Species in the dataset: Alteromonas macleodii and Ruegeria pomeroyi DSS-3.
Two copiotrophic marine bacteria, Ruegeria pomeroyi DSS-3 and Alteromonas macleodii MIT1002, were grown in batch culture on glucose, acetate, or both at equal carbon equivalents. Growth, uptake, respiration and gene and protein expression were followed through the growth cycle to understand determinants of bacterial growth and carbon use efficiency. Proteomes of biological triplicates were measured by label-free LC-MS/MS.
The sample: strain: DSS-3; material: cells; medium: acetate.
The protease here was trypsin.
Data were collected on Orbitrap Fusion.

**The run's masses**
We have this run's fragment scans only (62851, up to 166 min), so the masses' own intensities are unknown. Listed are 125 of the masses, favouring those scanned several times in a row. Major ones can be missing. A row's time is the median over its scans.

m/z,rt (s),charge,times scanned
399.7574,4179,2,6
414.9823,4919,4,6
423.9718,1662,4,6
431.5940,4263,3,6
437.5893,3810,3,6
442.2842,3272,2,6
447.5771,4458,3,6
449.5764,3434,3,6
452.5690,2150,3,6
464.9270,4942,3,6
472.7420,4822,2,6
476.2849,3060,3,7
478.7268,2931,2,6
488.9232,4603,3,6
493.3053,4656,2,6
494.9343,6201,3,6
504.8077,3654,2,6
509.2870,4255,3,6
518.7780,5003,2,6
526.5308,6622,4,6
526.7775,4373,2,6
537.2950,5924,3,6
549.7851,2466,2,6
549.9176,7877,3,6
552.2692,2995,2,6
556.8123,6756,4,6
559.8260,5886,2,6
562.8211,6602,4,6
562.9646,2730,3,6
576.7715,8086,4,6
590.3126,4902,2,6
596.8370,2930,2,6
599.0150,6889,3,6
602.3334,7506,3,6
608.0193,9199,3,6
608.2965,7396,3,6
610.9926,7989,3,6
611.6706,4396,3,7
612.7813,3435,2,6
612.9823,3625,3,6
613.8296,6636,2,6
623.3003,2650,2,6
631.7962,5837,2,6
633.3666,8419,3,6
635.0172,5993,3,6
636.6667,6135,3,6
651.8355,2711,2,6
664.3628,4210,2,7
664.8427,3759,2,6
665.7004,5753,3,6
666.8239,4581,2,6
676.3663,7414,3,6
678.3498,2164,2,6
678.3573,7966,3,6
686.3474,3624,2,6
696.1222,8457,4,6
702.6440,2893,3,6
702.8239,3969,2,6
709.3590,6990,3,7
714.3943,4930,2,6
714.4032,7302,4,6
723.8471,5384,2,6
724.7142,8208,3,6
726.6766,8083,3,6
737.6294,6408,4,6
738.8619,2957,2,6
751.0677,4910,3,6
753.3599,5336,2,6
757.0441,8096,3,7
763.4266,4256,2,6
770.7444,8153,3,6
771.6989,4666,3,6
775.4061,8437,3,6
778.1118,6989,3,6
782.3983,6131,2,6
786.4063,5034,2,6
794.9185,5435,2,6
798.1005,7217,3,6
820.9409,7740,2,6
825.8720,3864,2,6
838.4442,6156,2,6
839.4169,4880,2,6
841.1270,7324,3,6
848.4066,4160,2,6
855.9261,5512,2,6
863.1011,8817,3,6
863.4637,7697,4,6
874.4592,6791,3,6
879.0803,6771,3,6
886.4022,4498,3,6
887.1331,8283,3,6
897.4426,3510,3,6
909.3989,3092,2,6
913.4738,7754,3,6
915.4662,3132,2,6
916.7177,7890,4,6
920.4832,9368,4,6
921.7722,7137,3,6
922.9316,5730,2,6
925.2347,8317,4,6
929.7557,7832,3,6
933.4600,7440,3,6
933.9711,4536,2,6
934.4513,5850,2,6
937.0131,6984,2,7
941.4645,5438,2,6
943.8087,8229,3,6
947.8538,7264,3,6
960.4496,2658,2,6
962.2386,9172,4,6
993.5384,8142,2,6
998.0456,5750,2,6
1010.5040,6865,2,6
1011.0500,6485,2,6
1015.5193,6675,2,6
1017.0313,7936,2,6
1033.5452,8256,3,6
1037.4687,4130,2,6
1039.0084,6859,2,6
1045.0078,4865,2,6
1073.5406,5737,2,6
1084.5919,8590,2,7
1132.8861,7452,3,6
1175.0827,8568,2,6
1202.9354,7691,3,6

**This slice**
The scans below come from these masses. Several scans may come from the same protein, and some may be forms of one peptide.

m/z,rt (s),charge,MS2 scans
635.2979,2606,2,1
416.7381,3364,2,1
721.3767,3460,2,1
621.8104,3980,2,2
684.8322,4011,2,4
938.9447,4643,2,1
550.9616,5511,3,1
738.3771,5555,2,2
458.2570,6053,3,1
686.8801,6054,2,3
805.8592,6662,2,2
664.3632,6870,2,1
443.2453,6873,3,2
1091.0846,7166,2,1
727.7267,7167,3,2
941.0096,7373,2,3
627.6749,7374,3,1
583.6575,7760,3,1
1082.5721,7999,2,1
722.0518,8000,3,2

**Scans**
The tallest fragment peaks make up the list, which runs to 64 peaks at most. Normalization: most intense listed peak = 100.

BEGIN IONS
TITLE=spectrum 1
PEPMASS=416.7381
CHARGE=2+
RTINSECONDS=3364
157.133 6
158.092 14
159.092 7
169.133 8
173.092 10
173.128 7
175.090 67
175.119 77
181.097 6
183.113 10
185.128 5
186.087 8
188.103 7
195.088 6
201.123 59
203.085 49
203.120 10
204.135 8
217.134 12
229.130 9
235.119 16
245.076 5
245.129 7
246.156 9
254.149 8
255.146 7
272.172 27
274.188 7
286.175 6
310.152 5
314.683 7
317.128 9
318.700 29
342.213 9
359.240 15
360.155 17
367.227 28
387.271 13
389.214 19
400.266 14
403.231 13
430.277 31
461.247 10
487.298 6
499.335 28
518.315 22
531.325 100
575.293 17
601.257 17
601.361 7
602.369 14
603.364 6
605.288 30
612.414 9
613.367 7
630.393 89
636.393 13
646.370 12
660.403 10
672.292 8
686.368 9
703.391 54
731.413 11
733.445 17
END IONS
Peptide call: AMVTALAR 99%
Source protein: Periplasmic glucan biosynthesis protein MdoG (mdoG, Q5LPF9)
Fragment annotation: {"y1": 175.119, "y2": 246.156, "y3": 359.240, "y4": 430.277, "y5": 531.325, "y6": 630.393, "b2": 203.085, "y1-NH3": 158.092, "y2-NH3": 229.130, "y3-NH3": 342.213, "y6-NH3": 613.367, "a2": 175.090, "int AL-CO": 157.133, "int TA": 173.092, "int VT-CO": 173.128, "int VT-H2O": 183.113, "int AL": 185.128, "int VT": 201.123, "int TAL": 286.175}

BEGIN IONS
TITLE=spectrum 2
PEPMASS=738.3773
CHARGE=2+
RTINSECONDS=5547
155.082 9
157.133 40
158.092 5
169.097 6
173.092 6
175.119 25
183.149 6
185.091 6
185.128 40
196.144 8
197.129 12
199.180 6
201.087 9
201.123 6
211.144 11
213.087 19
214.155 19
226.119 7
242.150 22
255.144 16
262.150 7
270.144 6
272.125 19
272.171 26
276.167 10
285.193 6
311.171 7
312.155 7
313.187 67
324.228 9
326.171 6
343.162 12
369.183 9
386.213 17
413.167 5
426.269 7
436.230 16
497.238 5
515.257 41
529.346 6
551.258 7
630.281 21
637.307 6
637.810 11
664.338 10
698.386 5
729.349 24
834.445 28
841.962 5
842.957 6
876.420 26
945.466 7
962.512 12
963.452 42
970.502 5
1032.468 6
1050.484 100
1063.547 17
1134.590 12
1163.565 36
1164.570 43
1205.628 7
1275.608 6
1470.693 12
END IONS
Peptide call: ALQISSFVDENPR 99%
Source protein: Periplasmic glucan biosynthesis protein MdoG (mdoG, Q5LPF9)
Fragment annotation: {"y1": 175.119, "y2": 272.171, "y3": 386.213, "y4": 515.257, "y5": 630.281, "y6": 729.349, "y7": 876.420, "y8": 963.452, "y9": 1050.484, "y10": 1163.565, "b2": 185.128, "b3": 313.187, "b4": 426.269, "y1-NH3": 158.092, "y2-NH3": 255.144, "y3-NH3": 369.183, "y9-H2O": 1032.468, "y11-H2O^2": 637.307, "y11-NH3^2": 637.810, "a2": 157.133, "a3": 285.193, "int IS": 201.123, "int LQ-CO": 214.155, "int LQ": 242.150, "y10 iso1": 1164.570}

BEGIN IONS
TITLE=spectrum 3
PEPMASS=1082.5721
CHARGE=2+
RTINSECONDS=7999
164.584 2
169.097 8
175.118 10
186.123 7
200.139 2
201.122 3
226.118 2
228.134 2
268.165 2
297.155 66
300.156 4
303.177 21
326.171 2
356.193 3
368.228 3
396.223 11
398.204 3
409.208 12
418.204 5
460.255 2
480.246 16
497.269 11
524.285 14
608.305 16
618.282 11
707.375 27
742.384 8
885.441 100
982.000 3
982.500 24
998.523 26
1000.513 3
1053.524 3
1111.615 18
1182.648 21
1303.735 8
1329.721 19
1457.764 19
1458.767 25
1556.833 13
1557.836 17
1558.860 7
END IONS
Peptide call: (-17.03)-QVTPAQVQFALLPAVAEDAGR 99%
Source protein: Histidine phosphotransferase ChpT C-terminal domain-containing protein (SPO1983, Q5LRY7)
Fragment annotation: {"y1": 175.118, "y3": 303.177, "y4": 418.204, "y6": 618.282, "y9": 885.441, "y10": 998.523, "y11": 1111.615, "y12": 1182.648, "y13": 1329.721, "y14": 1457.764, "y15": 1556.833, "b4": 409.208, "b5": 480.246, "b6": 608.305, "b7": 707.375, "b9": 982.500, "b10": 1053.524, "int PA": 169.097, "int QV-CO": 200.139, "int VT": 201.122, "int QV": 228.134, "int PAV": 268.165, "int PAQ": 297.155, "int VAE": 300.156, "int QVQ": 356.193, "int PAQV": 396.223, "int TPAQ": 398.204, "int QFAL": 460.255, "int PAQVQ": 524.285, "y14 iso1": 1458.767, "y15 iso1": 1557.836}

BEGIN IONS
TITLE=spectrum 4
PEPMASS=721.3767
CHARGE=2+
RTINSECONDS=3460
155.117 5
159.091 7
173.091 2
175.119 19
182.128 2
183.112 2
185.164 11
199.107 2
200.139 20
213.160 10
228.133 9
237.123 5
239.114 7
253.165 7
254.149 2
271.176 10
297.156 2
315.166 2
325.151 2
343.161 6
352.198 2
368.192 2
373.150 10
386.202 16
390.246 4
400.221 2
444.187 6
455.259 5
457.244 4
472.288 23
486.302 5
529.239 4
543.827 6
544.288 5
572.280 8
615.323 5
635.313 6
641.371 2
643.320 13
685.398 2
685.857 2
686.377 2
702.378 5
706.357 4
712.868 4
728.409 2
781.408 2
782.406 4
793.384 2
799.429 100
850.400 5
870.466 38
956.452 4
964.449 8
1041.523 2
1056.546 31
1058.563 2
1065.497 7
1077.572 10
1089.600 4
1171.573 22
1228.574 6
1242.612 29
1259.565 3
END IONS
Peptide call: AKADWAPTEPVTR 99%
Source protein: Histidine phosphotransferase ChpT C-terminal domain-containing protein (SPO1983, Q5LRY7)
Fragment annotation: {"y1": 175.119, "y4": 472.288, "y6": 702.378, "y7": 799.429, "y7^2": 400.221, "y8": 870.466, "y9": 1056.546, "y10": 1171.573, "y11": 1242.612, "y12^2": 685.857, "b2": 200.139, "b3": 271.176, "b4": 386.202, "b5": 572.280, "b6": 643.320, "y4-NH3": 455.259, "y7-NH3": 782.406, "b2-H2O": 182.128, "b2-NH3": 183.112, "b3-H2O": 253.165, "b3-NH3": 254.149, "b4-H2O": 368.192, "a5": 544.288, "a6": 615.323, "precursor-NH3^2": 712.868, "int PT": 199.107, "int KAD": 315.166, "int ADW": 373.150, "int ADWA": 444.187, "Imm-W": 159.091}
Likely also present: IVYTNGSAPYAER, 2+, precursor 720.86. Ions: b2 213.160, y5 635.313, y7 793.384, y8 850.400, y9 964.449, y10 1065.497

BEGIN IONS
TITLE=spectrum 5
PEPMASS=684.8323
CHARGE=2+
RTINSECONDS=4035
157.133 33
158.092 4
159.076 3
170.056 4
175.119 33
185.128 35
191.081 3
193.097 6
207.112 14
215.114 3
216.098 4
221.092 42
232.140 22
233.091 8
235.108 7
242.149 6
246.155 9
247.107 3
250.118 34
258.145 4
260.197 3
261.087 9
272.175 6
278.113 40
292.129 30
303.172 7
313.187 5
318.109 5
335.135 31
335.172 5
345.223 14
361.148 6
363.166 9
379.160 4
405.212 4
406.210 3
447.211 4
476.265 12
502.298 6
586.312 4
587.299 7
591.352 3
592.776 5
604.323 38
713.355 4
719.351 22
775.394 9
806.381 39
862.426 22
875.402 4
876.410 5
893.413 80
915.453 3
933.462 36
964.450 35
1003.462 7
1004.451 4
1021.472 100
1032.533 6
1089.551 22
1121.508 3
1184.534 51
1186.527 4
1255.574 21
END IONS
Peptide call: IAYGASSDQMLGR 99%
Source protein: Histidine phosphotransferase ChpT C-terminal domain-containing protein (SPO1983, Q5LRY7)
Fragment annotation: {"y1": 175.119, "y2": 232.140, "y3": 345.223, "y4": 476.265, "y5": 604.323, "y6": 719.351, "y7": 806.381, "y8^2": 447.211, "y9": 964.450, "y10": 1021.472, "y11": 1184.534, "y11^2": 592.776, "y12": 1255.574, "b2": 185.128, "b4": 405.212, "y1-NH3": 158.092, "y2-NH3": 215.114, "y5-NH3": 587.299, "y10-H2O": 1003.462, "y10-NH3": 1004.451, "a2": 157.133, "int AS": 159.076, "int YG-CO": 193.097, "int AY-CO": 207.112, "int GAS": 216.098, "int YG": 221.092, "int AY": 235.108, "int AYG": 292.129, "int AYGA": 363.166, "int YGAS": 379.160}
Likely also present: NYGVASGSELVDR, 2+, precursor 683.83. Ions: b2 278.113, b3 335.135, y4 502.298, y7 775.394, y8 862.426, y9 933.462, y10 1032.533, y11 1089.551

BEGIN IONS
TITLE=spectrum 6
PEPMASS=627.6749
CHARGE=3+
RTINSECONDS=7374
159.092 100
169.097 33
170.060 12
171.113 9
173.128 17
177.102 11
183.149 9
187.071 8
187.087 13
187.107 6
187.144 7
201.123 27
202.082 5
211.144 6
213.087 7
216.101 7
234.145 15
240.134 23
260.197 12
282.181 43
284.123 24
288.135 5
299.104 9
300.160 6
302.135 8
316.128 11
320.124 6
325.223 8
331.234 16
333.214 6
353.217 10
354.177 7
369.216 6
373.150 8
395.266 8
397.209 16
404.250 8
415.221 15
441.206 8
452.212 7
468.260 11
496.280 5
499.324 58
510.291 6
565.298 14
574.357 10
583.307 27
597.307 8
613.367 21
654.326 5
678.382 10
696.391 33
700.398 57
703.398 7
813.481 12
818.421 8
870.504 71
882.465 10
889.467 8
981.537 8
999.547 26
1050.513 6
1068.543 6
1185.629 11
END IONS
Peptide call: LSVDPALWEGLSNPAALK 99%
Source protein: Histidine phosphotransferase ChpT C-terminal domain-containing protein (SPO1983, Q5LRY7)
Fragment annotation: {"y2": 260.197, "y3": 331.234, "y5": 499.324, "y6": 613.367, "y7": 700.398, "y8": 813.481, "y9": 870.504, "y10": 999.547, "y11": 1185.629, "b2": 201.123, "b4": 415.221, "b6": 583.307, "b7": 696.391, "b8": 882.465, "b10": 1068.543, "y10-H2O": 981.537, "b3-H2O": 282.181, "b4-H2O": 397.209, "b6-H2O": 565.298, "b7-H2O": 678.382, "a2": 173.128, "int PA": 169.097, "int GL": 171.113, "int EG": 187.071, "int SV": 187.107, "int SN": 202.082, "int DP": 213.087, "int PAA": 240.134, "int DPA": 284.123, "int WE-CO": 288.135, "int SVD": 302.135, "int WE": 316.128, "int PAAL": 353.217, "int NPAA": 354.177, "int WEG": 373.150, "int PALW": 468.260, "int PALWE": 597.307, "int PALWEG": 654.326, "Imm-W": 159.092}

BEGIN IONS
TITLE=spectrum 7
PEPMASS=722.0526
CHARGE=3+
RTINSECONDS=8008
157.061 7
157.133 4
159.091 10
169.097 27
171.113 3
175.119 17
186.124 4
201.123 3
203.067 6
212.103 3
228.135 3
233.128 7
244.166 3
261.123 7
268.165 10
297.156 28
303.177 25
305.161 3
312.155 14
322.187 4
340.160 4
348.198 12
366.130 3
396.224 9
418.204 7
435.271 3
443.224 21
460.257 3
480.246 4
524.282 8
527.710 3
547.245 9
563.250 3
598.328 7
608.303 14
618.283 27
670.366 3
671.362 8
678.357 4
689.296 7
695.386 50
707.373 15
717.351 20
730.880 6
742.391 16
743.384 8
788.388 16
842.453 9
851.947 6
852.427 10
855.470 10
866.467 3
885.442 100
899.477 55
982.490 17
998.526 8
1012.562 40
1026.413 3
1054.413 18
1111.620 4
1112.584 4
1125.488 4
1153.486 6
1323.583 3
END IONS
Same neutral mass as scan 3, in a different charge state and at about the same time. Recurring here: that scan's b7, b9, y1, y3, y4, y6, y9 and y10.
Peptide call: (-17.03)-QVTPAQVQFALLPAVAEDAGR 99%
Source protein: Histidine phosphotransferase ChpT C-terminal domain-containing protein (SPO1983, Q5LRY7)
Fragment annotation: {"y1": 175.119, "y3": 303.177, "y4": 418.204, "y5": 547.245, "y6": 618.283, "y7": 717.351, "y8": 788.388, "y9": 885.442, "y9^2": 443.224, "y10": 998.526, "b3": 312.155, "b5": 480.246, "b6": 608.303, "b7": 707.373, "b9": 982.490, "int PA": 169.097, "int AV": 171.113, "int VT": 201.123, "int QV": 228.135, "int PAV": 268.165, "int PAQ": 297.156, "int PAQV": 396.224, "int QFAL": 460.257, "int PAQVQ": 524.282}

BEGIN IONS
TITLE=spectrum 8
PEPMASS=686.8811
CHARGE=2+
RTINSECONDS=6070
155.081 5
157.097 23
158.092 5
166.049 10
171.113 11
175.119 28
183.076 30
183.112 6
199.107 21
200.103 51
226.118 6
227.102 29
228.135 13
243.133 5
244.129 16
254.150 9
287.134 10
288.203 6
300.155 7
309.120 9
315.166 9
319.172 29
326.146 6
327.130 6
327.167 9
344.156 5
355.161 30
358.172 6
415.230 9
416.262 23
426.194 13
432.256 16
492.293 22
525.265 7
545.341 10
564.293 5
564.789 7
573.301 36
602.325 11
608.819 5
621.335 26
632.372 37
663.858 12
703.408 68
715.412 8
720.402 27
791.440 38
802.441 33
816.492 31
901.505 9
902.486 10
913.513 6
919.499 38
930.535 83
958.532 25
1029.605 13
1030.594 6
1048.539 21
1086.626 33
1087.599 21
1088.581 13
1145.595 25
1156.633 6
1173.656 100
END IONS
Peptide call: AQSGVNLASLIGSR 99%
Source protein: Histidine phosphotransferase ChpT C-terminal domain-containing protein (SPO1983, Q5LRY7)
Fragment annotation: {"y1": 175.119, "y3": 319.172, "y4": 432.256, "y5": 545.341, "y6": 632.372, "y7": 703.408, "y8": 816.492, "y9": 930.535, "y10": 1029.605, "y11": 1086.626, "y12": 1173.656, "b2": 200.103, "b3": 287.134, "b4": 344.156, "y1-NH3": 158.092, "y4-NH3": 415.230, "y9-NH3": 913.513, "y12-NH3": 1156.633, "b2-NH3": 183.076, "b4-H2O": 326.146, "b4-NH3": 327.130, "b5-NH3": 426.194, "int IG": 171.113, "int SGV-H2O": 226.118, "int SGV": 244.129, "int SGVN": 358.172}
Likely also present: VGAPEQAVEGFLR, 2+, precursor 686.86. Ions: b2 157.097, b3 228.135, y2 288.203, y4 492.293, y5 621.335, y6 720.402, y7 791.440, y8 919.499, y9 1048.539, y10 1145.595

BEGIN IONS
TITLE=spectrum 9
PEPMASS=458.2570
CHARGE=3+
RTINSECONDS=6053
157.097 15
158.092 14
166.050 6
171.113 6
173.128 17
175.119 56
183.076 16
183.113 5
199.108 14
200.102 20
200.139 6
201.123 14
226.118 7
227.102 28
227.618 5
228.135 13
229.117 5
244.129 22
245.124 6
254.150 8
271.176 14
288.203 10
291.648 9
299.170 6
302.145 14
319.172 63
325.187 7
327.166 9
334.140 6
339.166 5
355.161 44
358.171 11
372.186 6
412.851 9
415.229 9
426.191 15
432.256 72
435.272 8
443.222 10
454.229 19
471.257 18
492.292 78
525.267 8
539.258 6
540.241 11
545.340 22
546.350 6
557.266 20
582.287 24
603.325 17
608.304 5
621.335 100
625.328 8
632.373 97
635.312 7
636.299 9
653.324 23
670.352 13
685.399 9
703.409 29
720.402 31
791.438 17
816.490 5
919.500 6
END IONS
Same neutral mass as scan 8, at another charge and at about the same time. The peaks in common include scan 8's b2, y1, y3, y4, y5, y6, y7 and y8.
Peptide call: AQSGVNLASLIGSR 99%
Source protein: Histidine phosphotransferase ChpT C-terminal domain-containing protein (SPO1983, Q5LRY7)
Fragment annotation: {"y1": 175.119, "y3": 319.172, "y4": 432.256, "y5": 545.340, "y6": 632.373, "y7": 703.409, "y8": 816.490, "b2": 200.102, "b5": 443.222, "b6": 557.266, "b7": 670.352, "y1-NH3": 158.092, "y2-NH3": 245.124, "y3-NH3": 302.145, "y4-NH3": 415.229, "y7-H2O": 685.399, "b2-NH3": 183.076, "b6-H2O": 539.258, "b6-NH3": 540.241, "b7-NH3": 653.324, "int IG": 171.113, "int SL-CO": 173.128, "int SL-H2O": 183.113, "int SL": 201.123, "int SGV-H2O": 226.118, "int SGV": 244.129, "int NLA": 299.170, "int SGVN": 358.171, "int QSGV": 372.186}
Likely also present: VGAPEQAVEGFLR, 3+, precursor 458.24. Ions: b2 157.097, b3 228.135, y2 288.203, b4 325.187, y3 435.272, b5 454.229, y4 492.292, b6 582.287, y5 621.335, y6 720.402, y7 791.438, y8 919.500

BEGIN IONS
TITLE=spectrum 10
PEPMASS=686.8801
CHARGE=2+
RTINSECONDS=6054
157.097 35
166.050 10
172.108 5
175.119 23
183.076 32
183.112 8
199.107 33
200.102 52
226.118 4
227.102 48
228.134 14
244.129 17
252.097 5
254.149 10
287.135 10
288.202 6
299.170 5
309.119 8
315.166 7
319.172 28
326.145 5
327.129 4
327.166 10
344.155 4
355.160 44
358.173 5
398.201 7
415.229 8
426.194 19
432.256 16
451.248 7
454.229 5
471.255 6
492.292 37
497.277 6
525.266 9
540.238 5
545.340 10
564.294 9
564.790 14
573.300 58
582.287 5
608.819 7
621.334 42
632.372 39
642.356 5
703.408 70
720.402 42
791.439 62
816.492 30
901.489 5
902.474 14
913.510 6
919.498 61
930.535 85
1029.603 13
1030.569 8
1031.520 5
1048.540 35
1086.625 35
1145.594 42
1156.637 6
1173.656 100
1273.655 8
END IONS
Same precursor as scan 8 and at about the same time. Shared peaks include that scan's y5, y6, y7, y8, y9, y10, y11 and y12.
Peptide call: AQSGVNLASLIGSR 99%
Source protein: Histidine phosphotransferase ChpT C-terminal domain-containing protein (SPO1983, Q5LRY7)
Fragment annotation: {"y1": 175.119, "y3": 319.172, "y4": 432.256, "y5": 545.340, "y6": 632.372, "y7": 703.408, "y8": 816.492, "y9": 930.535, "y10": 1029.603, "y11": 1086.625, "y12": 1173.656, "b2": 200.102, "b3": 287.135, "b4": 344.155, "y4-NH3": 415.229, "y9-NH3": 913.510, "y12-NH3": 1156.637, "y13-H2O^2": 642.356, "b2-NH3": 183.076, "b4-H2O": 326.145, "b4-NH3": 327.129, "b5-NH3": 426.194, "b6-NH3": 540.238, "a2": 172.108, "int SGV-H2O": 226.118, "int SGV": 244.129, "int NLA": 299.170, "int SGVN": 358.173}
Likely also present: VGAPEQAVEGFLR, 2+, precursor 686.86. Ions: b2 157.097, b3 228.134, y2 288.202, b5 454.229, y4 492.292, b6 582.287, y5 621.334, y6 720.402, y7 791.439, y8 919.498, y9 1048.540, y10 1145.594, y12 1273.655

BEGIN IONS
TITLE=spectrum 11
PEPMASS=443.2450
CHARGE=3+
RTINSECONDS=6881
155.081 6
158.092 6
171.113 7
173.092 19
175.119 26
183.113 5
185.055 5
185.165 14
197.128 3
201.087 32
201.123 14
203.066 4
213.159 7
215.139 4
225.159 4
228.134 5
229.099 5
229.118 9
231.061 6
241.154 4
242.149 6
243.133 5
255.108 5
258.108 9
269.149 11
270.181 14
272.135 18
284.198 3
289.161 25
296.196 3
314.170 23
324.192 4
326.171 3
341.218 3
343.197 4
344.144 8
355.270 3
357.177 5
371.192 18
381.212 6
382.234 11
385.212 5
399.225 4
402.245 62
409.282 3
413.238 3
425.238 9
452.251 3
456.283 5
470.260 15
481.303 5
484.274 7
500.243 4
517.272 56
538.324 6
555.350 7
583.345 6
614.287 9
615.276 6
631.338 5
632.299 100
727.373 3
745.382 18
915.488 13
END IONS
Peptide call: AELVGLLDDLNR 99%
Source protein: Histidine phosphotransferase ChpT C-terminal domain-containing protein (SPO1983, Q5LRY7)
Fragment annotation: {"y1": 175.119, "y2": 289.161, "y3": 402.245, "y4": 517.272, "y5": 632.299, "y6": 745.382, "y8": 915.488, "b2": 201.087, "b3": 314.170, "b4": 413.238, "b5": 470.260, "b6": 583.345, "y1-NH3": 158.092, "y2-NH3": 272.135, "y4-NH3": 500.243, "y5-H2O": 614.287, "y5-NH3": 615.276, "y6-H2O": 727.373, "b5-H2O": 452.251, "a2": 173.092, "a6": 555.350, "int GL": 171.113, "int LV-CO": 185.165, "int LD-CO": 201.123, "int DD-CO": 203.066, "int LV": 213.159, "int EL-CO": 215.139, "int LN": 228.134, "int LD": 229.118, "int DD": 231.061, "int EL": 243.133, "int LVG": 270.181, "int GLL": 284.198, "int LDD": 344.144, "int ELVG": 399.225}

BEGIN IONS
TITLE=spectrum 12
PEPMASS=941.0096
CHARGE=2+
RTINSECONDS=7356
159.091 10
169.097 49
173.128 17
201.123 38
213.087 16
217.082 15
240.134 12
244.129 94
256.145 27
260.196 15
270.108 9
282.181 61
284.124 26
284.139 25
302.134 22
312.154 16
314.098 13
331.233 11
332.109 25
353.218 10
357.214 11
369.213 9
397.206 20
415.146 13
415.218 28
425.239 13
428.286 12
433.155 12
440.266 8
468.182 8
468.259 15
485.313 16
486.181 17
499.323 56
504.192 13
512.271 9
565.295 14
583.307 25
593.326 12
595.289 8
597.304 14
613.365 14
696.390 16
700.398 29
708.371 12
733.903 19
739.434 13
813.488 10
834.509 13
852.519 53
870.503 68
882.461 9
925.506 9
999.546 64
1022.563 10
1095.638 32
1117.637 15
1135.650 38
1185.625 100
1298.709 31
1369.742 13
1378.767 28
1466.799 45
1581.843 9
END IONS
The same neutral mass as scan 6, in a different charge state and at about the same time. Shared peaks include scan 6's y3, y5, y6, y7, y8, y9, y10 and y11.
Peptide call: LSVDPALWEGLSNPAALK 99%
Source protein: Histidine phosphotransferase ChpT C-terminal domain-containing protein (SPO1983, Q5LRY7)
Fragment annotation: {"y2": 260.196, "y3": 331.233, "y5": 499.323, "y6": 613.365, "y7": 700.398, "y8": 813.488, "y9": 870.503, "y10": 999.546, "y11": 1185.625, "y12": 1298.709, "y13": 1369.742, "y14": 1466.799, "y14^2": 733.903, "b2": 201.123, "b4": 415.218, "b5": 512.271, "b6": 583.307, "b7": 696.390, "b3-H2O": 282.181, "b4-H2O": 397.206, "b6-H2O": 565.295, "a2": 173.128, "int PA": 169.097, "int DP": 213.087, "int PAA": 240.134, "int DPA": 284.124, "int SVD": 302.134, "int VDP": 312.154, "int PAAL": 353.218, "int PALW": 468.259, "int PALWE": 597.304, "Imm-W": 159.091}
Likely also present: TDDTAPWPDVLSVKLPQ, 2+, precursor 941.48. Ions: b2 217.082, y2 244.129, b3 332.109, y3 357.214, b4 433.155, b5 504.192, y10 1095.638, y12 1378.767

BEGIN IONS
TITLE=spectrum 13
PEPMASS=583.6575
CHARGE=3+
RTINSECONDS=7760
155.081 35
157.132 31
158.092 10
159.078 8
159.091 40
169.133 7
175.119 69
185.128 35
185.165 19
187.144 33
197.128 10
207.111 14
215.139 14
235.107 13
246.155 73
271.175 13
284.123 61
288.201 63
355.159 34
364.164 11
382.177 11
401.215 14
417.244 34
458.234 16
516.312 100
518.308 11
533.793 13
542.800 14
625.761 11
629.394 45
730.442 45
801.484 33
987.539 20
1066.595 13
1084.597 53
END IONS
Peptide call: LAFSFVPGEATLVELR 99%
Source protein: Periplasmic glucan biosynthesis protein MdoG (mdoG, Q5LPF9)
Fragment annotation: {"y1": 175.119, "y2": 288.201, "y3": 417.244, "y4": 516.312, "y5": 629.394, "y6": 730.442, "y7": 801.484, "y9": 987.539, "y10": 1084.597, "y10^2": 542.800, "b2": 185.128, "y1-NH3": 158.092, "y2-NH3": 271.175, "y10-H2O": 1066.595, "y10-H2O^2": 533.793, "b4-H2O": 401.215, "a2": 157.132, "int PG": 155.081, "int VP-CO": 169.133, "int TL-CO": 187.144, "int VP": 197.128, "int FS-CO": 207.111, "int TL": 215.139, "int FS": 235.107, "int PGE": 284.123, "int PGEA": 355.159, "int FSF-H2O": 364.164, "int FSF": 382.177}

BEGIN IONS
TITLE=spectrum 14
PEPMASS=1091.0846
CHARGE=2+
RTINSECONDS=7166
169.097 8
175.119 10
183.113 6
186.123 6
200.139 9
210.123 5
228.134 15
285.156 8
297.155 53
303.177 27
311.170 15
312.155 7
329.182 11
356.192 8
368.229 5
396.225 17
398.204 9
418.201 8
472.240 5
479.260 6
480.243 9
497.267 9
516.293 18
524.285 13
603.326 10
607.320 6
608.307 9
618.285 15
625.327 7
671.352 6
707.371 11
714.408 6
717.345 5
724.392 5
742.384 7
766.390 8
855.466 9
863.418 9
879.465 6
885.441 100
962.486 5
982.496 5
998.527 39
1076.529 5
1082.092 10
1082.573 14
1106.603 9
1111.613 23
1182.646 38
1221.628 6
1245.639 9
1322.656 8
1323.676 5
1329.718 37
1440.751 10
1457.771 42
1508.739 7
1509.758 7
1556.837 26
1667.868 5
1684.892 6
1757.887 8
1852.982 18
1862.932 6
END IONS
Compared with scan 7, this peptide measures about 17.02 Da heavier. Recurring here: scan 7's y1, y3, y4, y6, y7, y9 and y10. Moved by the same mass: scan 7's b3 to 329.182, b5 to 497.267, b6 to 625.327, b7 to 724.392.
Peptide call: QVTPAQVQFALLPAVAEDAGR 99%
Source protein: Histidine phosphotransferase ChpT C-terminal domain-containing protein (SPO1983, Q5LRY7)
Fragment annotation: {"y1": 175.119, "y3": 303.177, "y4": 418.201, "y6": 618.285, "y7": 717.345, "y9": 885.441, "y10": 998.527, "y11": 1111.613, "y12": 1182.646, "y13": 1329.718, "y14": 1457.771, "y15": 1556.837, "y16": 1684.892, "y18": 1852.982, "b2": 228.134, "b3": 329.182, "b5": 497.267, "b6": 625.327, "b7": 724.392, "y14-NH3": 1440.751, "y16-NH3": 1667.868, "b2-H2O": 210.123, "b3-H2O": 311.170, "b3-NH3": 312.155, "b5-H2O": 479.260, "b5-NH3": 480.243, "b6-H2O": 607.320, "b6-NH3": 608.307, "b7-NH3": 707.371, "b9-NH3": 982.496, "a2": 200.139, "precursor-H2O^2": 1082.092, "precursor-NH3^2": 1082.573, "int PA": 169.097, "int PAQ": 297.155, "int QVQ": 356.192, "int PAQV": 396.225, "int TPAQ": 398.204, "int PAQVQ": 524.285, "int PAQVQF": 671.352}

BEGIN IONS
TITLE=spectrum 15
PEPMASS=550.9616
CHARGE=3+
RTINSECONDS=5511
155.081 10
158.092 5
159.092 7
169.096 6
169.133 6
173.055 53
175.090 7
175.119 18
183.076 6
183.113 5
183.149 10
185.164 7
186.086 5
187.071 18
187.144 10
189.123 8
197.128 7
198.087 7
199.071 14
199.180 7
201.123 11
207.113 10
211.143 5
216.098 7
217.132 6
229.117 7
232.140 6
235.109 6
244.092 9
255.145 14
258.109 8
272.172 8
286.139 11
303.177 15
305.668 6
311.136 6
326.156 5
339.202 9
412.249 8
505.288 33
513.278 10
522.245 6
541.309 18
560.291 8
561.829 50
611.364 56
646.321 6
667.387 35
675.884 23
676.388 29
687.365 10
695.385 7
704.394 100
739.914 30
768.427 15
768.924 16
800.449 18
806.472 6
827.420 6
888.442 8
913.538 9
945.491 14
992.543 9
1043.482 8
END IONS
Peptide call: N(+0.98)GAGEVIWRPLANPR 98%
Source protein: Periplasmic glucan biosynthesis protein MdoG (mdoG, Q5LPF9)
Fragment annotation: {"y1": 175.119, "y2": 272.172, "y6": 667.387, "y7^2": 412.249, "y8^2": 505.288, "y9^2": 561.829, "y10^2": 611.364, "y11^2": 675.884, "y12^2": 704.394, "y13^2": 739.914, "y14^2": 768.427, "b2": 173.055, "b3": 244.092, "y1-NH3": 158.092, "y2-NH3": 255.145, "y8-NH3": 992.543, "y12-H2O^2": 695.385, "a3": 216.098, "int PL-CO": 183.149, "int AN": 186.086, "int GE": 187.071, "int EV-CO": 201.123, "int PL": 211.143, "int EV": 229.117, "int AGE": 258.109, "int GEV": 286.139, "Imm-W": 159.092, "y11^2 iso1": 676.388, "y14^2 iso1": 768.924}

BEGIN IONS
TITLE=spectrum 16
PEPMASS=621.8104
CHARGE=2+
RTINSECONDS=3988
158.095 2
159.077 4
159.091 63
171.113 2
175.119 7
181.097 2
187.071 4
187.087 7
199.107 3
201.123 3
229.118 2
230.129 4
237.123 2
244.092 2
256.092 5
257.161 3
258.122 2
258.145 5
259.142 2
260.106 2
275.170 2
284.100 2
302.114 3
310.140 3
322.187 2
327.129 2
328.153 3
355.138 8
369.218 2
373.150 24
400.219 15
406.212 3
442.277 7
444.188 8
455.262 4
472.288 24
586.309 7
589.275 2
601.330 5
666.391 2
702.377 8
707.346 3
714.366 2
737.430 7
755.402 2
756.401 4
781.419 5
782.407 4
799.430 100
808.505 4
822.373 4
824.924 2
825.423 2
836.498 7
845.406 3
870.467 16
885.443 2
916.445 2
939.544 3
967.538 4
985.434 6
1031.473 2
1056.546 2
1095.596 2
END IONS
Relative to scan 4, the neutral mass is about 199.13 Da lighter. Shared peaks include that scan's y1, y4, y6, y7, y7^2, y8 and y9. Shifted by that mass: scan 4's b4 to 187.071 (b2 here), b5 to 373.150 (b3 here), b6 to 444.188 (b4 here).
Peptide call: ADWAPTEPVTR 99%
Source protein: Histidine phosphotransferase ChpT C-terminal domain-containing protein (SPO1983, Q5LRY7)
Fragment annotation: {"y1": 175.119, "y4": 472.288, "y5": 601.330, "y6": 702.377, "y7": 799.430, "y7^2": 400.219, "y8": 870.467, "y9": 1056.546, "b2": 187.071, "b3": 373.150, "b4": 444.188, "y1-NH3": 158.095, "y2-NH3": 259.142, "y4-NH3": 455.262, "y7-H2O": 781.419, "y7-NH3": 782.407, "b3-H2O": 355.138, "a2": 159.077, "int PT-CO": 171.113, "int PT-H2O": 181.097, "int PT": 199.107, "int VT": 201.123, "int WA-CO": 230.129, "int WA": 258.122, "int DW": 302.114, "Imm-W": 159.091}
Likely also present: RIPEGLAVMQK, 2+, precursor 621.35. Ions: y2 275.170, y3 406.212, b6 666.391, b7 737.430, b8 836.498, b9 967.538, b10 1095.596

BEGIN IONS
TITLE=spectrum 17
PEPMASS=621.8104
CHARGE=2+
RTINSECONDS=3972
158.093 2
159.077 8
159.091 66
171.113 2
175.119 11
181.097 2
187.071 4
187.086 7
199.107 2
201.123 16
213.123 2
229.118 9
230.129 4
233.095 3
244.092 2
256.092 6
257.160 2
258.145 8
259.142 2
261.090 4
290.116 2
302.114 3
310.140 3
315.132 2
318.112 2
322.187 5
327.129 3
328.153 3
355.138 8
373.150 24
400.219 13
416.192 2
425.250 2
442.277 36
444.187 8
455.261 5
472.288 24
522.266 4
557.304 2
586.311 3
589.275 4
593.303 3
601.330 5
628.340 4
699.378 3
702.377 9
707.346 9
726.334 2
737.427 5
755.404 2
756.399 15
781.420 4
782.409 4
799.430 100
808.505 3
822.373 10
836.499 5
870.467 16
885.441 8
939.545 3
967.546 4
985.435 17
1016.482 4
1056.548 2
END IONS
The same precursor as scan 16 and at about the same time. Shared peaks include scan 16's y1, y4, y5, y6, y7, y7^2, y8 and y9.
Peptide call: ADWAPTEPVTR 99%
Source protein: Histidine phosphotransferase ChpT C-terminal domain-containing protein (SPO1983, Q5LRY7)
Fragment annotation: {"y1": 175.119, "y4": 472.288, "y5": 601.330, "y6": 702.377, "y7": 799.430, "y7^2": 400.219, "y8": 870.467, "y9": 1056.548, "b2": 187.071, "b3": 373.150, "b4": 444.187, "y1-NH3": 158.093, "y2-NH3": 259.142, "y4-NH3": 455.261, "y7-H2O": 781.420, "y7-NH3": 782.409, "b3-H2O": 355.138, "a2": 159.077, "a4": 416.192, "int PT-CO": 171.113, "int PT-H2O": 181.097, "int PT": 199.107, "int VT": 201.123, "int DW": 302.114, "Imm-W": 159.091}
Likely also present: DIMEGAADPAVR, 2+, precursor 622.80. Ions: b2 229.118, y4 442.277, y5 557.304, y6 628.340, y7 699.378, y8 756.399, y9 885.441, y10 1016.482

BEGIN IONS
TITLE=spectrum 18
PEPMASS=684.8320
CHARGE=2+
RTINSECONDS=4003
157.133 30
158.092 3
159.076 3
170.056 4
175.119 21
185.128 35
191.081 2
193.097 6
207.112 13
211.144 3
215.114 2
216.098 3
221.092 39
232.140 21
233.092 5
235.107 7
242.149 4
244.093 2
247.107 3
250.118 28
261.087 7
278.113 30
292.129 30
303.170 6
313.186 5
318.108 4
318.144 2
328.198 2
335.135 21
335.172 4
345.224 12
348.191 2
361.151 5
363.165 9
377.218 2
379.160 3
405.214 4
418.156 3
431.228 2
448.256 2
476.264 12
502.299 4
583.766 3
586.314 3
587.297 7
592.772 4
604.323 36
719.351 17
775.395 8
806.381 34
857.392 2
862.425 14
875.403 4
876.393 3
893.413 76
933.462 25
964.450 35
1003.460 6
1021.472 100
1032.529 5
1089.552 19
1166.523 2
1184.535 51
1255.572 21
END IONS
The same precursor as scan 5. Shared peaks include that scan's y5, y6, y7, y9, y10, y11, y11^2 and y12.
Peptide call: IAYGASSDQMLGR 99%
Source protein: Histidine phosphotransferase ChpT C-terminal domain-containing protein (SPO1983, Q5LRY7)
Fragment annotation: {"y1": 175.119, "y2": 232.140, "y3": 345.224, "y4": 476.264, "y5": 604.323, "y6": 719.351, "y7": 806.381, "y9": 964.450, "y10": 1021.472, "y11": 1184.535, "y11^2": 592.772, "y12": 1255.572, "b2": 185.128, "b3": 348.191, "b4": 405.214, "y1-NH3": 158.092, "y2-NH3": 215.114, "y3-NH3": 328.198, "y5-NH3": 587.297, "y8-NH3": 876.393, "y10-H2O": 1003.460, "y11-H2O": 1166.523, "y11-H2O^2": 583.766, "a2": 157.133, "a4": 377.218, "int AS": 159.076, "int YG-CO": 193.097, "int AY-CO": 207.112, "int GAS": 216.098, "int YG": 221.092, "int AY": 235.107, "int DQ": 244.093, "int AYG": 292.129, "int AYGA": 363.165, "int YGAS": 379.160, "int SSDQ": 418.156}

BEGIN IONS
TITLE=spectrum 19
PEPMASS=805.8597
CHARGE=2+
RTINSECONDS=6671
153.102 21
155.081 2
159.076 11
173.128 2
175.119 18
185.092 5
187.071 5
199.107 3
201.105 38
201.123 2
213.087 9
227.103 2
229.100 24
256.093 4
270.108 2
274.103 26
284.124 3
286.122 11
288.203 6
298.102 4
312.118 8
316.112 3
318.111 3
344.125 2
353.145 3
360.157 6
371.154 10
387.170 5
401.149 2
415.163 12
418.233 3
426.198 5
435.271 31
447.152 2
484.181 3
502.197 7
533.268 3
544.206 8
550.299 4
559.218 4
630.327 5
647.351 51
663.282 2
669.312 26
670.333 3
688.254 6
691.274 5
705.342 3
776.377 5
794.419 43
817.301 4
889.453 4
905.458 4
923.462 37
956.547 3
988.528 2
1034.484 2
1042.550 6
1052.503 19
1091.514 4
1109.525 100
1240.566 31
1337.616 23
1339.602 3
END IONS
Peptide call: TGDPMGEEFPDFIR 99%
Source protein: Periplasmic glucan biosynthesis protein MdoG (mdoG, Q5LPF9)
Fragment annotation: {"y1": 175.119, "y2": 288.203, "y3": 435.271, "y4": 550.299, "y5": 647.351, "y6": 794.419, "y7": 923.462, "y8": 1052.503, "y9": 1109.525, "y10": 1240.566, "y11": 1337.616, "y11^2": 669.312, "b2": 159.076, "b3": 274.103, "b4": 371.154, "b5": 502.197, "b6": 559.218, "b7": 688.254, "b8": 817.301, "y4-NH3": 533.268, "y5-NH3": 630.327, "y7-H2O": 905.458, "y8-H2O": 1034.484, "y9-H2O": 1091.514, "b3-H2O": 256.093, "b4-H2O": 353.145, "b5-H2O": 484.181, "int DP-CO": 185.092, "int GE": 187.071, "int PM-CO": 201.105, "int DP": 213.087, "int PM": 229.100, "int GDP": 270.108, "int PMG": 286.122, "int GEE-H2O": 298.102, "int GEE": 316.112, "int MGE": 318.111, "int DPM": 344.125, "int FPD": 360.157, "int GDPM": 401.149, "int PMGE": 415.163, "int MGEE": 447.152, "int PMGEE": 544.206, "int PMGEEF": 691.274}

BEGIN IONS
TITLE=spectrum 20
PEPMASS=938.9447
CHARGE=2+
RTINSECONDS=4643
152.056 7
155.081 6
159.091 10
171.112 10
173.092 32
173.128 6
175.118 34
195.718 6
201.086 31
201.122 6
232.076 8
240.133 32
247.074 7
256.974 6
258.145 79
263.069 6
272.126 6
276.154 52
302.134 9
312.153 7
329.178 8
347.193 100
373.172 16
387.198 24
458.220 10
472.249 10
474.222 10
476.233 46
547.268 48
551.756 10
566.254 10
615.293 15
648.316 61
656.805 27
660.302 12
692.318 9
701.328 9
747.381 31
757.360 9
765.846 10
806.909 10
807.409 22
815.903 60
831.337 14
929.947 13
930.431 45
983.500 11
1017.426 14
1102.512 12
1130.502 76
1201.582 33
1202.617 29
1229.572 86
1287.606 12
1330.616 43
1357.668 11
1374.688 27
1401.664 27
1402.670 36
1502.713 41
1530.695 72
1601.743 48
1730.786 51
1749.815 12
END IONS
Peptide call: MDQQGDRWIVTAEAEK 99%
Source protein: Histidine phosphotransferase ChpT C-terminal domain-containing protein (SPO1983, Q5LRY7)
Fragment annotation: {"y2": 276.154, "y3": 347.193, "y4": 476.233, "y5": 547.268, "y6": 648.316, "y7": 747.381, "y12": 1374.688, "y14^2": 815.903, "b2": 247.074, "b7": 831.337, "b8": 1017.426, "b9": 1130.502, "b10": 1229.572, "b10^2": 615.293, "b11": 1330.616, "b12": 1401.664, "b12^2": 701.328, "b13": 1530.695, "b13^2": 765.846, "b14": 1601.743, "b15": 1730.786, "y2-H2O": 258.145, "y3-H2O": 329.178, "y4-H2O": 458.220, "y12-NH3": 1357.668, "y14-H2O^2": 806.909, "y14-NH3^2": 807.409, "b11-H2O^2": 656.805, "b12-H2O^2": 692.318, "a9": 1102.512, "a10": 1201.582, "precursor-H2O^2": 929.947, "precursor-NH3^2": 930.431, "int TA-H2O": 155.081, "int TA": 173.092, "int VT-CO": 173.128, "int AE": 201.086, "int VT": 201.122, "int TAE": 302.134, "int TAEA": 373.172, "Imm-W": 159.091, "b12 iso1": 1402.670}

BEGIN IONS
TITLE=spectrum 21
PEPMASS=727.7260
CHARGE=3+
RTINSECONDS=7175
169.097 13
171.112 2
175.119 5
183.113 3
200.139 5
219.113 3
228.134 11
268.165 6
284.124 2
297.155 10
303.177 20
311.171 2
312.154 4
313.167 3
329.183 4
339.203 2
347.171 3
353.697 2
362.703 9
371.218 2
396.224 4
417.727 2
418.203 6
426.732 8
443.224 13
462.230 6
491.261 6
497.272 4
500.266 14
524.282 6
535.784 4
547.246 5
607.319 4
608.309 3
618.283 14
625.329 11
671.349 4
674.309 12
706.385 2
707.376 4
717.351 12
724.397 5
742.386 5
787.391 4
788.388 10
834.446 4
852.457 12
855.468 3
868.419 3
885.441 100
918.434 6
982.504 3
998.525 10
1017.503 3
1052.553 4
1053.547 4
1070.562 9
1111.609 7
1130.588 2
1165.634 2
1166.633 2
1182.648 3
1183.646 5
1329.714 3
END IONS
Same neutral mass as scan 14, in a different charge state and at about the same time. Recurring here: scan 14's y4, y6, y7, y9, y10, y11, y12 and y13.
Peptide call: QVTPAQVQFALLPAVAEDAGR 99%
Source protein: Histidine phosphotransferase ChpT C-terminal domain-containing protein (SPO1983, Q5LRY7)
Fragment annotation: {"y1": 175.119, "y3": 303.177, "y4": 418.203, "y5": 547.246, "y6": 618.283, "y7": 717.351, "y8": 788.388, "y9": 885.441, "y9^2": 443.224, "y10": 998.525, "y11": 1111.609, "y12": 1182.648, "y13": 1329.714, "b2": 228.134, "b3": 329.183, "b5": 497.272, "b6": 625.329, "b7": 724.397, "b8": 852.457, "b10": 1070.562, "b11": 1183.646, "y9-NH3": 868.419, "b3-H2O": 311.171, "b3-NH3": 312.154, "b6-H2O": 607.319, "b6-NH3": 608.309, "b7-H2O": 706.385, "b7-NH3": 707.376, "b8-H2O": 834.446, "b9-NH3": 982.504, "b10-H2O": 1052.553, "b11-H2O": 1165.634, "a2": 200.139, "int PA": 169.097, "int FA": 219.113, "int PAV": 268.165, "int PAQ": 297.155, "int PAVA": 339.203, "int QFA": 347.171, "int PAQV": 396.224, "int PAQVQ": 524.282, "int PAQVQF": 671.349, "b11-H2O iso1": 1166.633}
Likely also present: VAETAPEGSVLLVMLPDTGER, 3+, precursor 728.71. Ions: b2 171.112, y4 462.230, y6 674.309, y7 787.391, y8 918.434, y9 1017.503, y10 1130.588

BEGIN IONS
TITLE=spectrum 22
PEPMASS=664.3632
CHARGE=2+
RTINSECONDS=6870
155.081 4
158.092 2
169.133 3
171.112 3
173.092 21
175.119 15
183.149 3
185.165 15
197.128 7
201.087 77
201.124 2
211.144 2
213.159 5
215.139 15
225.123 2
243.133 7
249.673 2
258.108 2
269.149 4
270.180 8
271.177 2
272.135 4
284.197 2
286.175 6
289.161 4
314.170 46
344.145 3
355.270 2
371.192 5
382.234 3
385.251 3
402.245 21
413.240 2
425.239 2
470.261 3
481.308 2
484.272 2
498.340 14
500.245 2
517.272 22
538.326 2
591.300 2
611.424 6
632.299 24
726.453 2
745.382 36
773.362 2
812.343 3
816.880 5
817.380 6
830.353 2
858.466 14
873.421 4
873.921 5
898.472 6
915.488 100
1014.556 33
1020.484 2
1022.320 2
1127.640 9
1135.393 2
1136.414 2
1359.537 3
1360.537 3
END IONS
Same neutral mass as scan 11, in a different charge state and at about the same time. Shared peaks include scan 11's b5, y1, y2, y3, y4, y5, y6 and y8.
Peptide call: AELVGLLDDLNR 99%
Source protein: Histidine phosphotransferase ChpT C-terminal domain-containing protein (SPO1983, Q5LRY7)
Fragment annotation: {"y1": 175.119, "y2": 289.161, "y3": 402.245, "y4": 517.272, "y5": 632.299, "y6": 745.382, "y7": 858.466, "y8": 915.488, "y9": 1014.556, "y10": 1127.640, "b2": 201.087, "b3": 314.170, "b4": 413.240, "b5": 470.261, "y1-NH3": 158.092, "y2-NH3": 272.135, "y4-NH3": 500.245, "a2": 173.092, "a3": 286.175, "int GL": 171.112, "int LV-CO": 185.165, "int LV": 213.159, "int EL-CO": 215.139, "int EL-H2O": 225.123, "int EL": 243.133, "int LVG": 270.180, "int GLL": 284.197, "int LDD": 344.145}

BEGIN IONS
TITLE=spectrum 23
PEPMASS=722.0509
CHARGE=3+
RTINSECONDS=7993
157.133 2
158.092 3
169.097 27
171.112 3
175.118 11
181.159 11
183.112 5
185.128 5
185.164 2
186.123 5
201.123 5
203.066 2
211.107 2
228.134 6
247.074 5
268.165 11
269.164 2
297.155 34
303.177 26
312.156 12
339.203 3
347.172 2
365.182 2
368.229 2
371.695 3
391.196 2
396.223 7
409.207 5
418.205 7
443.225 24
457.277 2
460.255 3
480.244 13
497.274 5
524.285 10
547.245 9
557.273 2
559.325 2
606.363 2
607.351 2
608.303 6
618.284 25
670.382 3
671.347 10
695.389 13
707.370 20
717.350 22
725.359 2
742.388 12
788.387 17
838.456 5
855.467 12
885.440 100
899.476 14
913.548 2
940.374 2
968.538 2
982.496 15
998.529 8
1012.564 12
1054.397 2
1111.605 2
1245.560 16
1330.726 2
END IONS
The same neutral mass as scan 3, at another charge and at about the same time. The peaks in common include that scan's b9, y1, y3, y4, y6, y9, y10 and y11.
Peptide call: (-17.03)-QVTPAQVQFALLPAVAEDAGR 99%
Source protein: Histidine phosphotransferase ChpT C-terminal domain-containing protein (SPO1983, Q5LRY7)
Fragment annotation: {"y1": 175.118, "y3": 303.177, "y4": 418.205, "y5": 547.245, "y6": 618.284, "y7": 717.350, "y8": 788.387, "y9": 885.440, "y9^2": 443.225, "y10": 998.529, "y11": 1111.605, "b2": 211.107, "b3": 312.156, "b4": 409.207, "b5": 480.244, "b6": 608.303, "b7": 707.370, "b9": 982.496, "y1-NH3": 158.092, "b4-H2O": 391.196, "a2": 183.112, "int AL-CO": 157.133, "int PA": 169.097, "int AV": 171.112, "int AL": 185.128, "int VT": 201.123, "int QV": 228.134, "int PAV": 268.165, "int PAQ": 297.155, "int PAVA": 339.203, "int QFA": 347.172, "int PAQV": 396.223, "int QFAL": 460.255, "int PAQVQ": 524.285, "int PAQVQF": 671.347}

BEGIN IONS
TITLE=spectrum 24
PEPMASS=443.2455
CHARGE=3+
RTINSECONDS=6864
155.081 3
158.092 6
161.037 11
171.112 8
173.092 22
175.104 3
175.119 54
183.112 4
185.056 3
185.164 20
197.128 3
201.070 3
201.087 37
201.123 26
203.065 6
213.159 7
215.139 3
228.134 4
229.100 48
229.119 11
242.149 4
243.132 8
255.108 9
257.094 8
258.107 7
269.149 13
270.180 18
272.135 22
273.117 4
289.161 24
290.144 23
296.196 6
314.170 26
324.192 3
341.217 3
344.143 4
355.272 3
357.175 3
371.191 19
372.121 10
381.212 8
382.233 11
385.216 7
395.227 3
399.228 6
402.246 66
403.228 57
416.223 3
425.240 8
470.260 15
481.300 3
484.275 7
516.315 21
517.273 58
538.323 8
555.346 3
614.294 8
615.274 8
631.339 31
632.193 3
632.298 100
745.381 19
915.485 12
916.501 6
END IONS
Same precursor as scan 11 and at about the same time. The peaks in common include scan 11's b5, y1, y2, y3, y4, y5, y6 and y8.
Peptide call: AELVGLLDDLNR 99%
Source protein: Histidine phosphotransferase ChpT C-terminal domain-containing protein (SPO1983, Q5LRY7)
Fragment annotation: {"y1": 175.119, "y2": 289.161, "y3": 402.246, "y4": 517.273, "y5": 632.298, "y6": 745.381, "y8": 915.485, "b2": 201.087, "b3": 314.170, "b5": 470.260, "y1-NH3": 158.092, "y2-NH3": 272.135, "y3-NH3": 385.216, "y5-H2O": 614.294, "y5-NH3": 615.274, "b4-H2O": 395.227, "a2": 173.092, "int GL": 171.112, "int LV-CO": 185.164, "int LD-CO": 201.123, "int LV": 213.159, "int EL-CO": 215.139, "int LN": 228.134, "int LD": 229.119, "int EL": 243.132, "int LVG": 270.180, "int LDD": 344.143}

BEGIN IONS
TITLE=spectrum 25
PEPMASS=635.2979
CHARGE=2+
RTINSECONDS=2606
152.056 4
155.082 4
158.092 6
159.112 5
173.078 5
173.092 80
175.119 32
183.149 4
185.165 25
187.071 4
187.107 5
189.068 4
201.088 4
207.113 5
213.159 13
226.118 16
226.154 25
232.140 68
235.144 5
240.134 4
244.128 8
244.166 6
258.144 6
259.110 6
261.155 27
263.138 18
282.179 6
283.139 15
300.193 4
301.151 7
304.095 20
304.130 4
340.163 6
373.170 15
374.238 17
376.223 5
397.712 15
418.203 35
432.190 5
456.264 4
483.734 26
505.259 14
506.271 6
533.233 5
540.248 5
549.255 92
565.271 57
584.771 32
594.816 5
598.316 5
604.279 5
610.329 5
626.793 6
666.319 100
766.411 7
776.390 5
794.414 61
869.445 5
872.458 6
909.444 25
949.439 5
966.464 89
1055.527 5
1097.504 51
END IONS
Peptide call: TAMGDKTFGEGR 99%
Source protein: Periplasmic glucan biosynthesis protein MdoG (mdoG, Q5LPF9)
Fragment annotation: {"y1": 175.119, "y2": 232.140, "y4": 418.203, "y5": 565.271, "y6": 666.319, "y7": 794.414, "y7^2": 397.712, "y8": 909.444, "y9": 966.464, "y9^2": 483.734, "y10": 1097.504, "y10^2": 549.255, "y11^2": 584.771, "b2": 173.092, "b3": 304.130, "b6": 604.279, "y1-NH3": 158.092, "y9-NH3": 949.439, "y10-H2O^2": 540.248, "b2-H2O": 155.082, "int GE": 187.071, "int MG": 189.068, "int DK": 244.128, "int GDK": 301.151, "int MGD": 304.095, "int MGDK": 432.190}

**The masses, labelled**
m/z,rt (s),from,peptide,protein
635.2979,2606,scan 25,TAMGDKTFGEGR,mdoG
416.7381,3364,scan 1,AMVTALAR,mdoG
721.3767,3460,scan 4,AKADWAPTEPVTR,Histidine phosphotransferase ChpT C-terminal domain-containing protein (Q5LRY7)
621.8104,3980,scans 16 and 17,ADWAPTEPVTR,Histidine phosphotransferase ChpT C-terminal domain-containing protein (Q5LRY7)
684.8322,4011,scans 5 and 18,IAYGASSDQMLGR,Histidine phosphotransferase ChpT C-terminal domain-containing protein (Q5LRY7)
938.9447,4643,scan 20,MDQQGDRWIVTAEAEK,Histidine phosphotransferase ChpT C-terminal domain-containing protein (Q5LRY7)
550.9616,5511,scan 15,N(+0.98)GAGEVIWRPLANPR,mdoG
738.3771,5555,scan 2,ALQISSFVDENPR,mdoG
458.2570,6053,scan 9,AQSGVNLASLIGSR,Histidine phosphotransferase ChpT C-terminal domain-containing protein (Q5LRY7)
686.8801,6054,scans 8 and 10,AQSGVNLASLIGSR,Histidine phosphotransferase ChpT C-terminal domain-containing protein (Q5LRY7)
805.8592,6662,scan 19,TGDPMGEEFPDFIR,mdoG
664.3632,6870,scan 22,AELVGLLDDLNR,Histidine phosphotransferase ChpT C-terminal domain-containing protein (Q5LRY7)
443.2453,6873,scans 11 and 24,AELVGLLDDLNR,Histidine phosphotransferase ChpT C-terminal domain-containing protein (Q5LRY7)
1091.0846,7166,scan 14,QVTPAQVQFALLPAVAEDAGR,Histidine phosphotransferase ChpT C-terminal domain-containing protein (Q5LRY7)
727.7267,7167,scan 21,QVTPAQVQFALLPAVAEDAGR,Histidine phosphotransferase ChpT C-terminal domain-containing protein (Q5LRY7)
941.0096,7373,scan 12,LSVDPALWEGLSNPAALK,Histidine phosphotransferase ChpT C-terminal domain-containing protein (Q5LRY7)
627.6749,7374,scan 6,LSVDPALWEGLSNPAALK,Histidine phosphotransferase ChpT C-terminal domain-containing protein (Q5LRY7)
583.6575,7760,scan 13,LAFSFVPGEATLVELR,mdoG
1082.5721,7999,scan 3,(-17.03)-QVTPAQVQFALLPAVAEDAGR,Histidine phosphotransferase ChpT C-terminal domain-containing protein (Q5LRY7)
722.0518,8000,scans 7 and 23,(-17.03)-QVTPAQVQFALLPAVAEDAGR,Histidine phosphotransferase ChpT C-terminal domain-containing protein (Q5LRY7)

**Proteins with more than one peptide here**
- Scans 1, 2, 13, 15, 19 and 25: 6 peptides of Periplasmic glucan biosynthesis protein MdoG (mdoG, Q5LPF9). These scans cover residues 33-40, 183-196, 287-314, 408-419 and 464-479 of its 499 residues.
- Scans 3, 4, 5, 6, 7, 8, 9, 10, 11, 12, 14, 16, 17, 18, 20, 21, 22, 23 and 24: 8 peptides of Histidine phosphotransferase ChpT C-terminal domain-containing protein (SPO1983, Q5LRY7). These scans cover residues 2-15, 64-88, 92-104 and 129-183 of its 198 residues.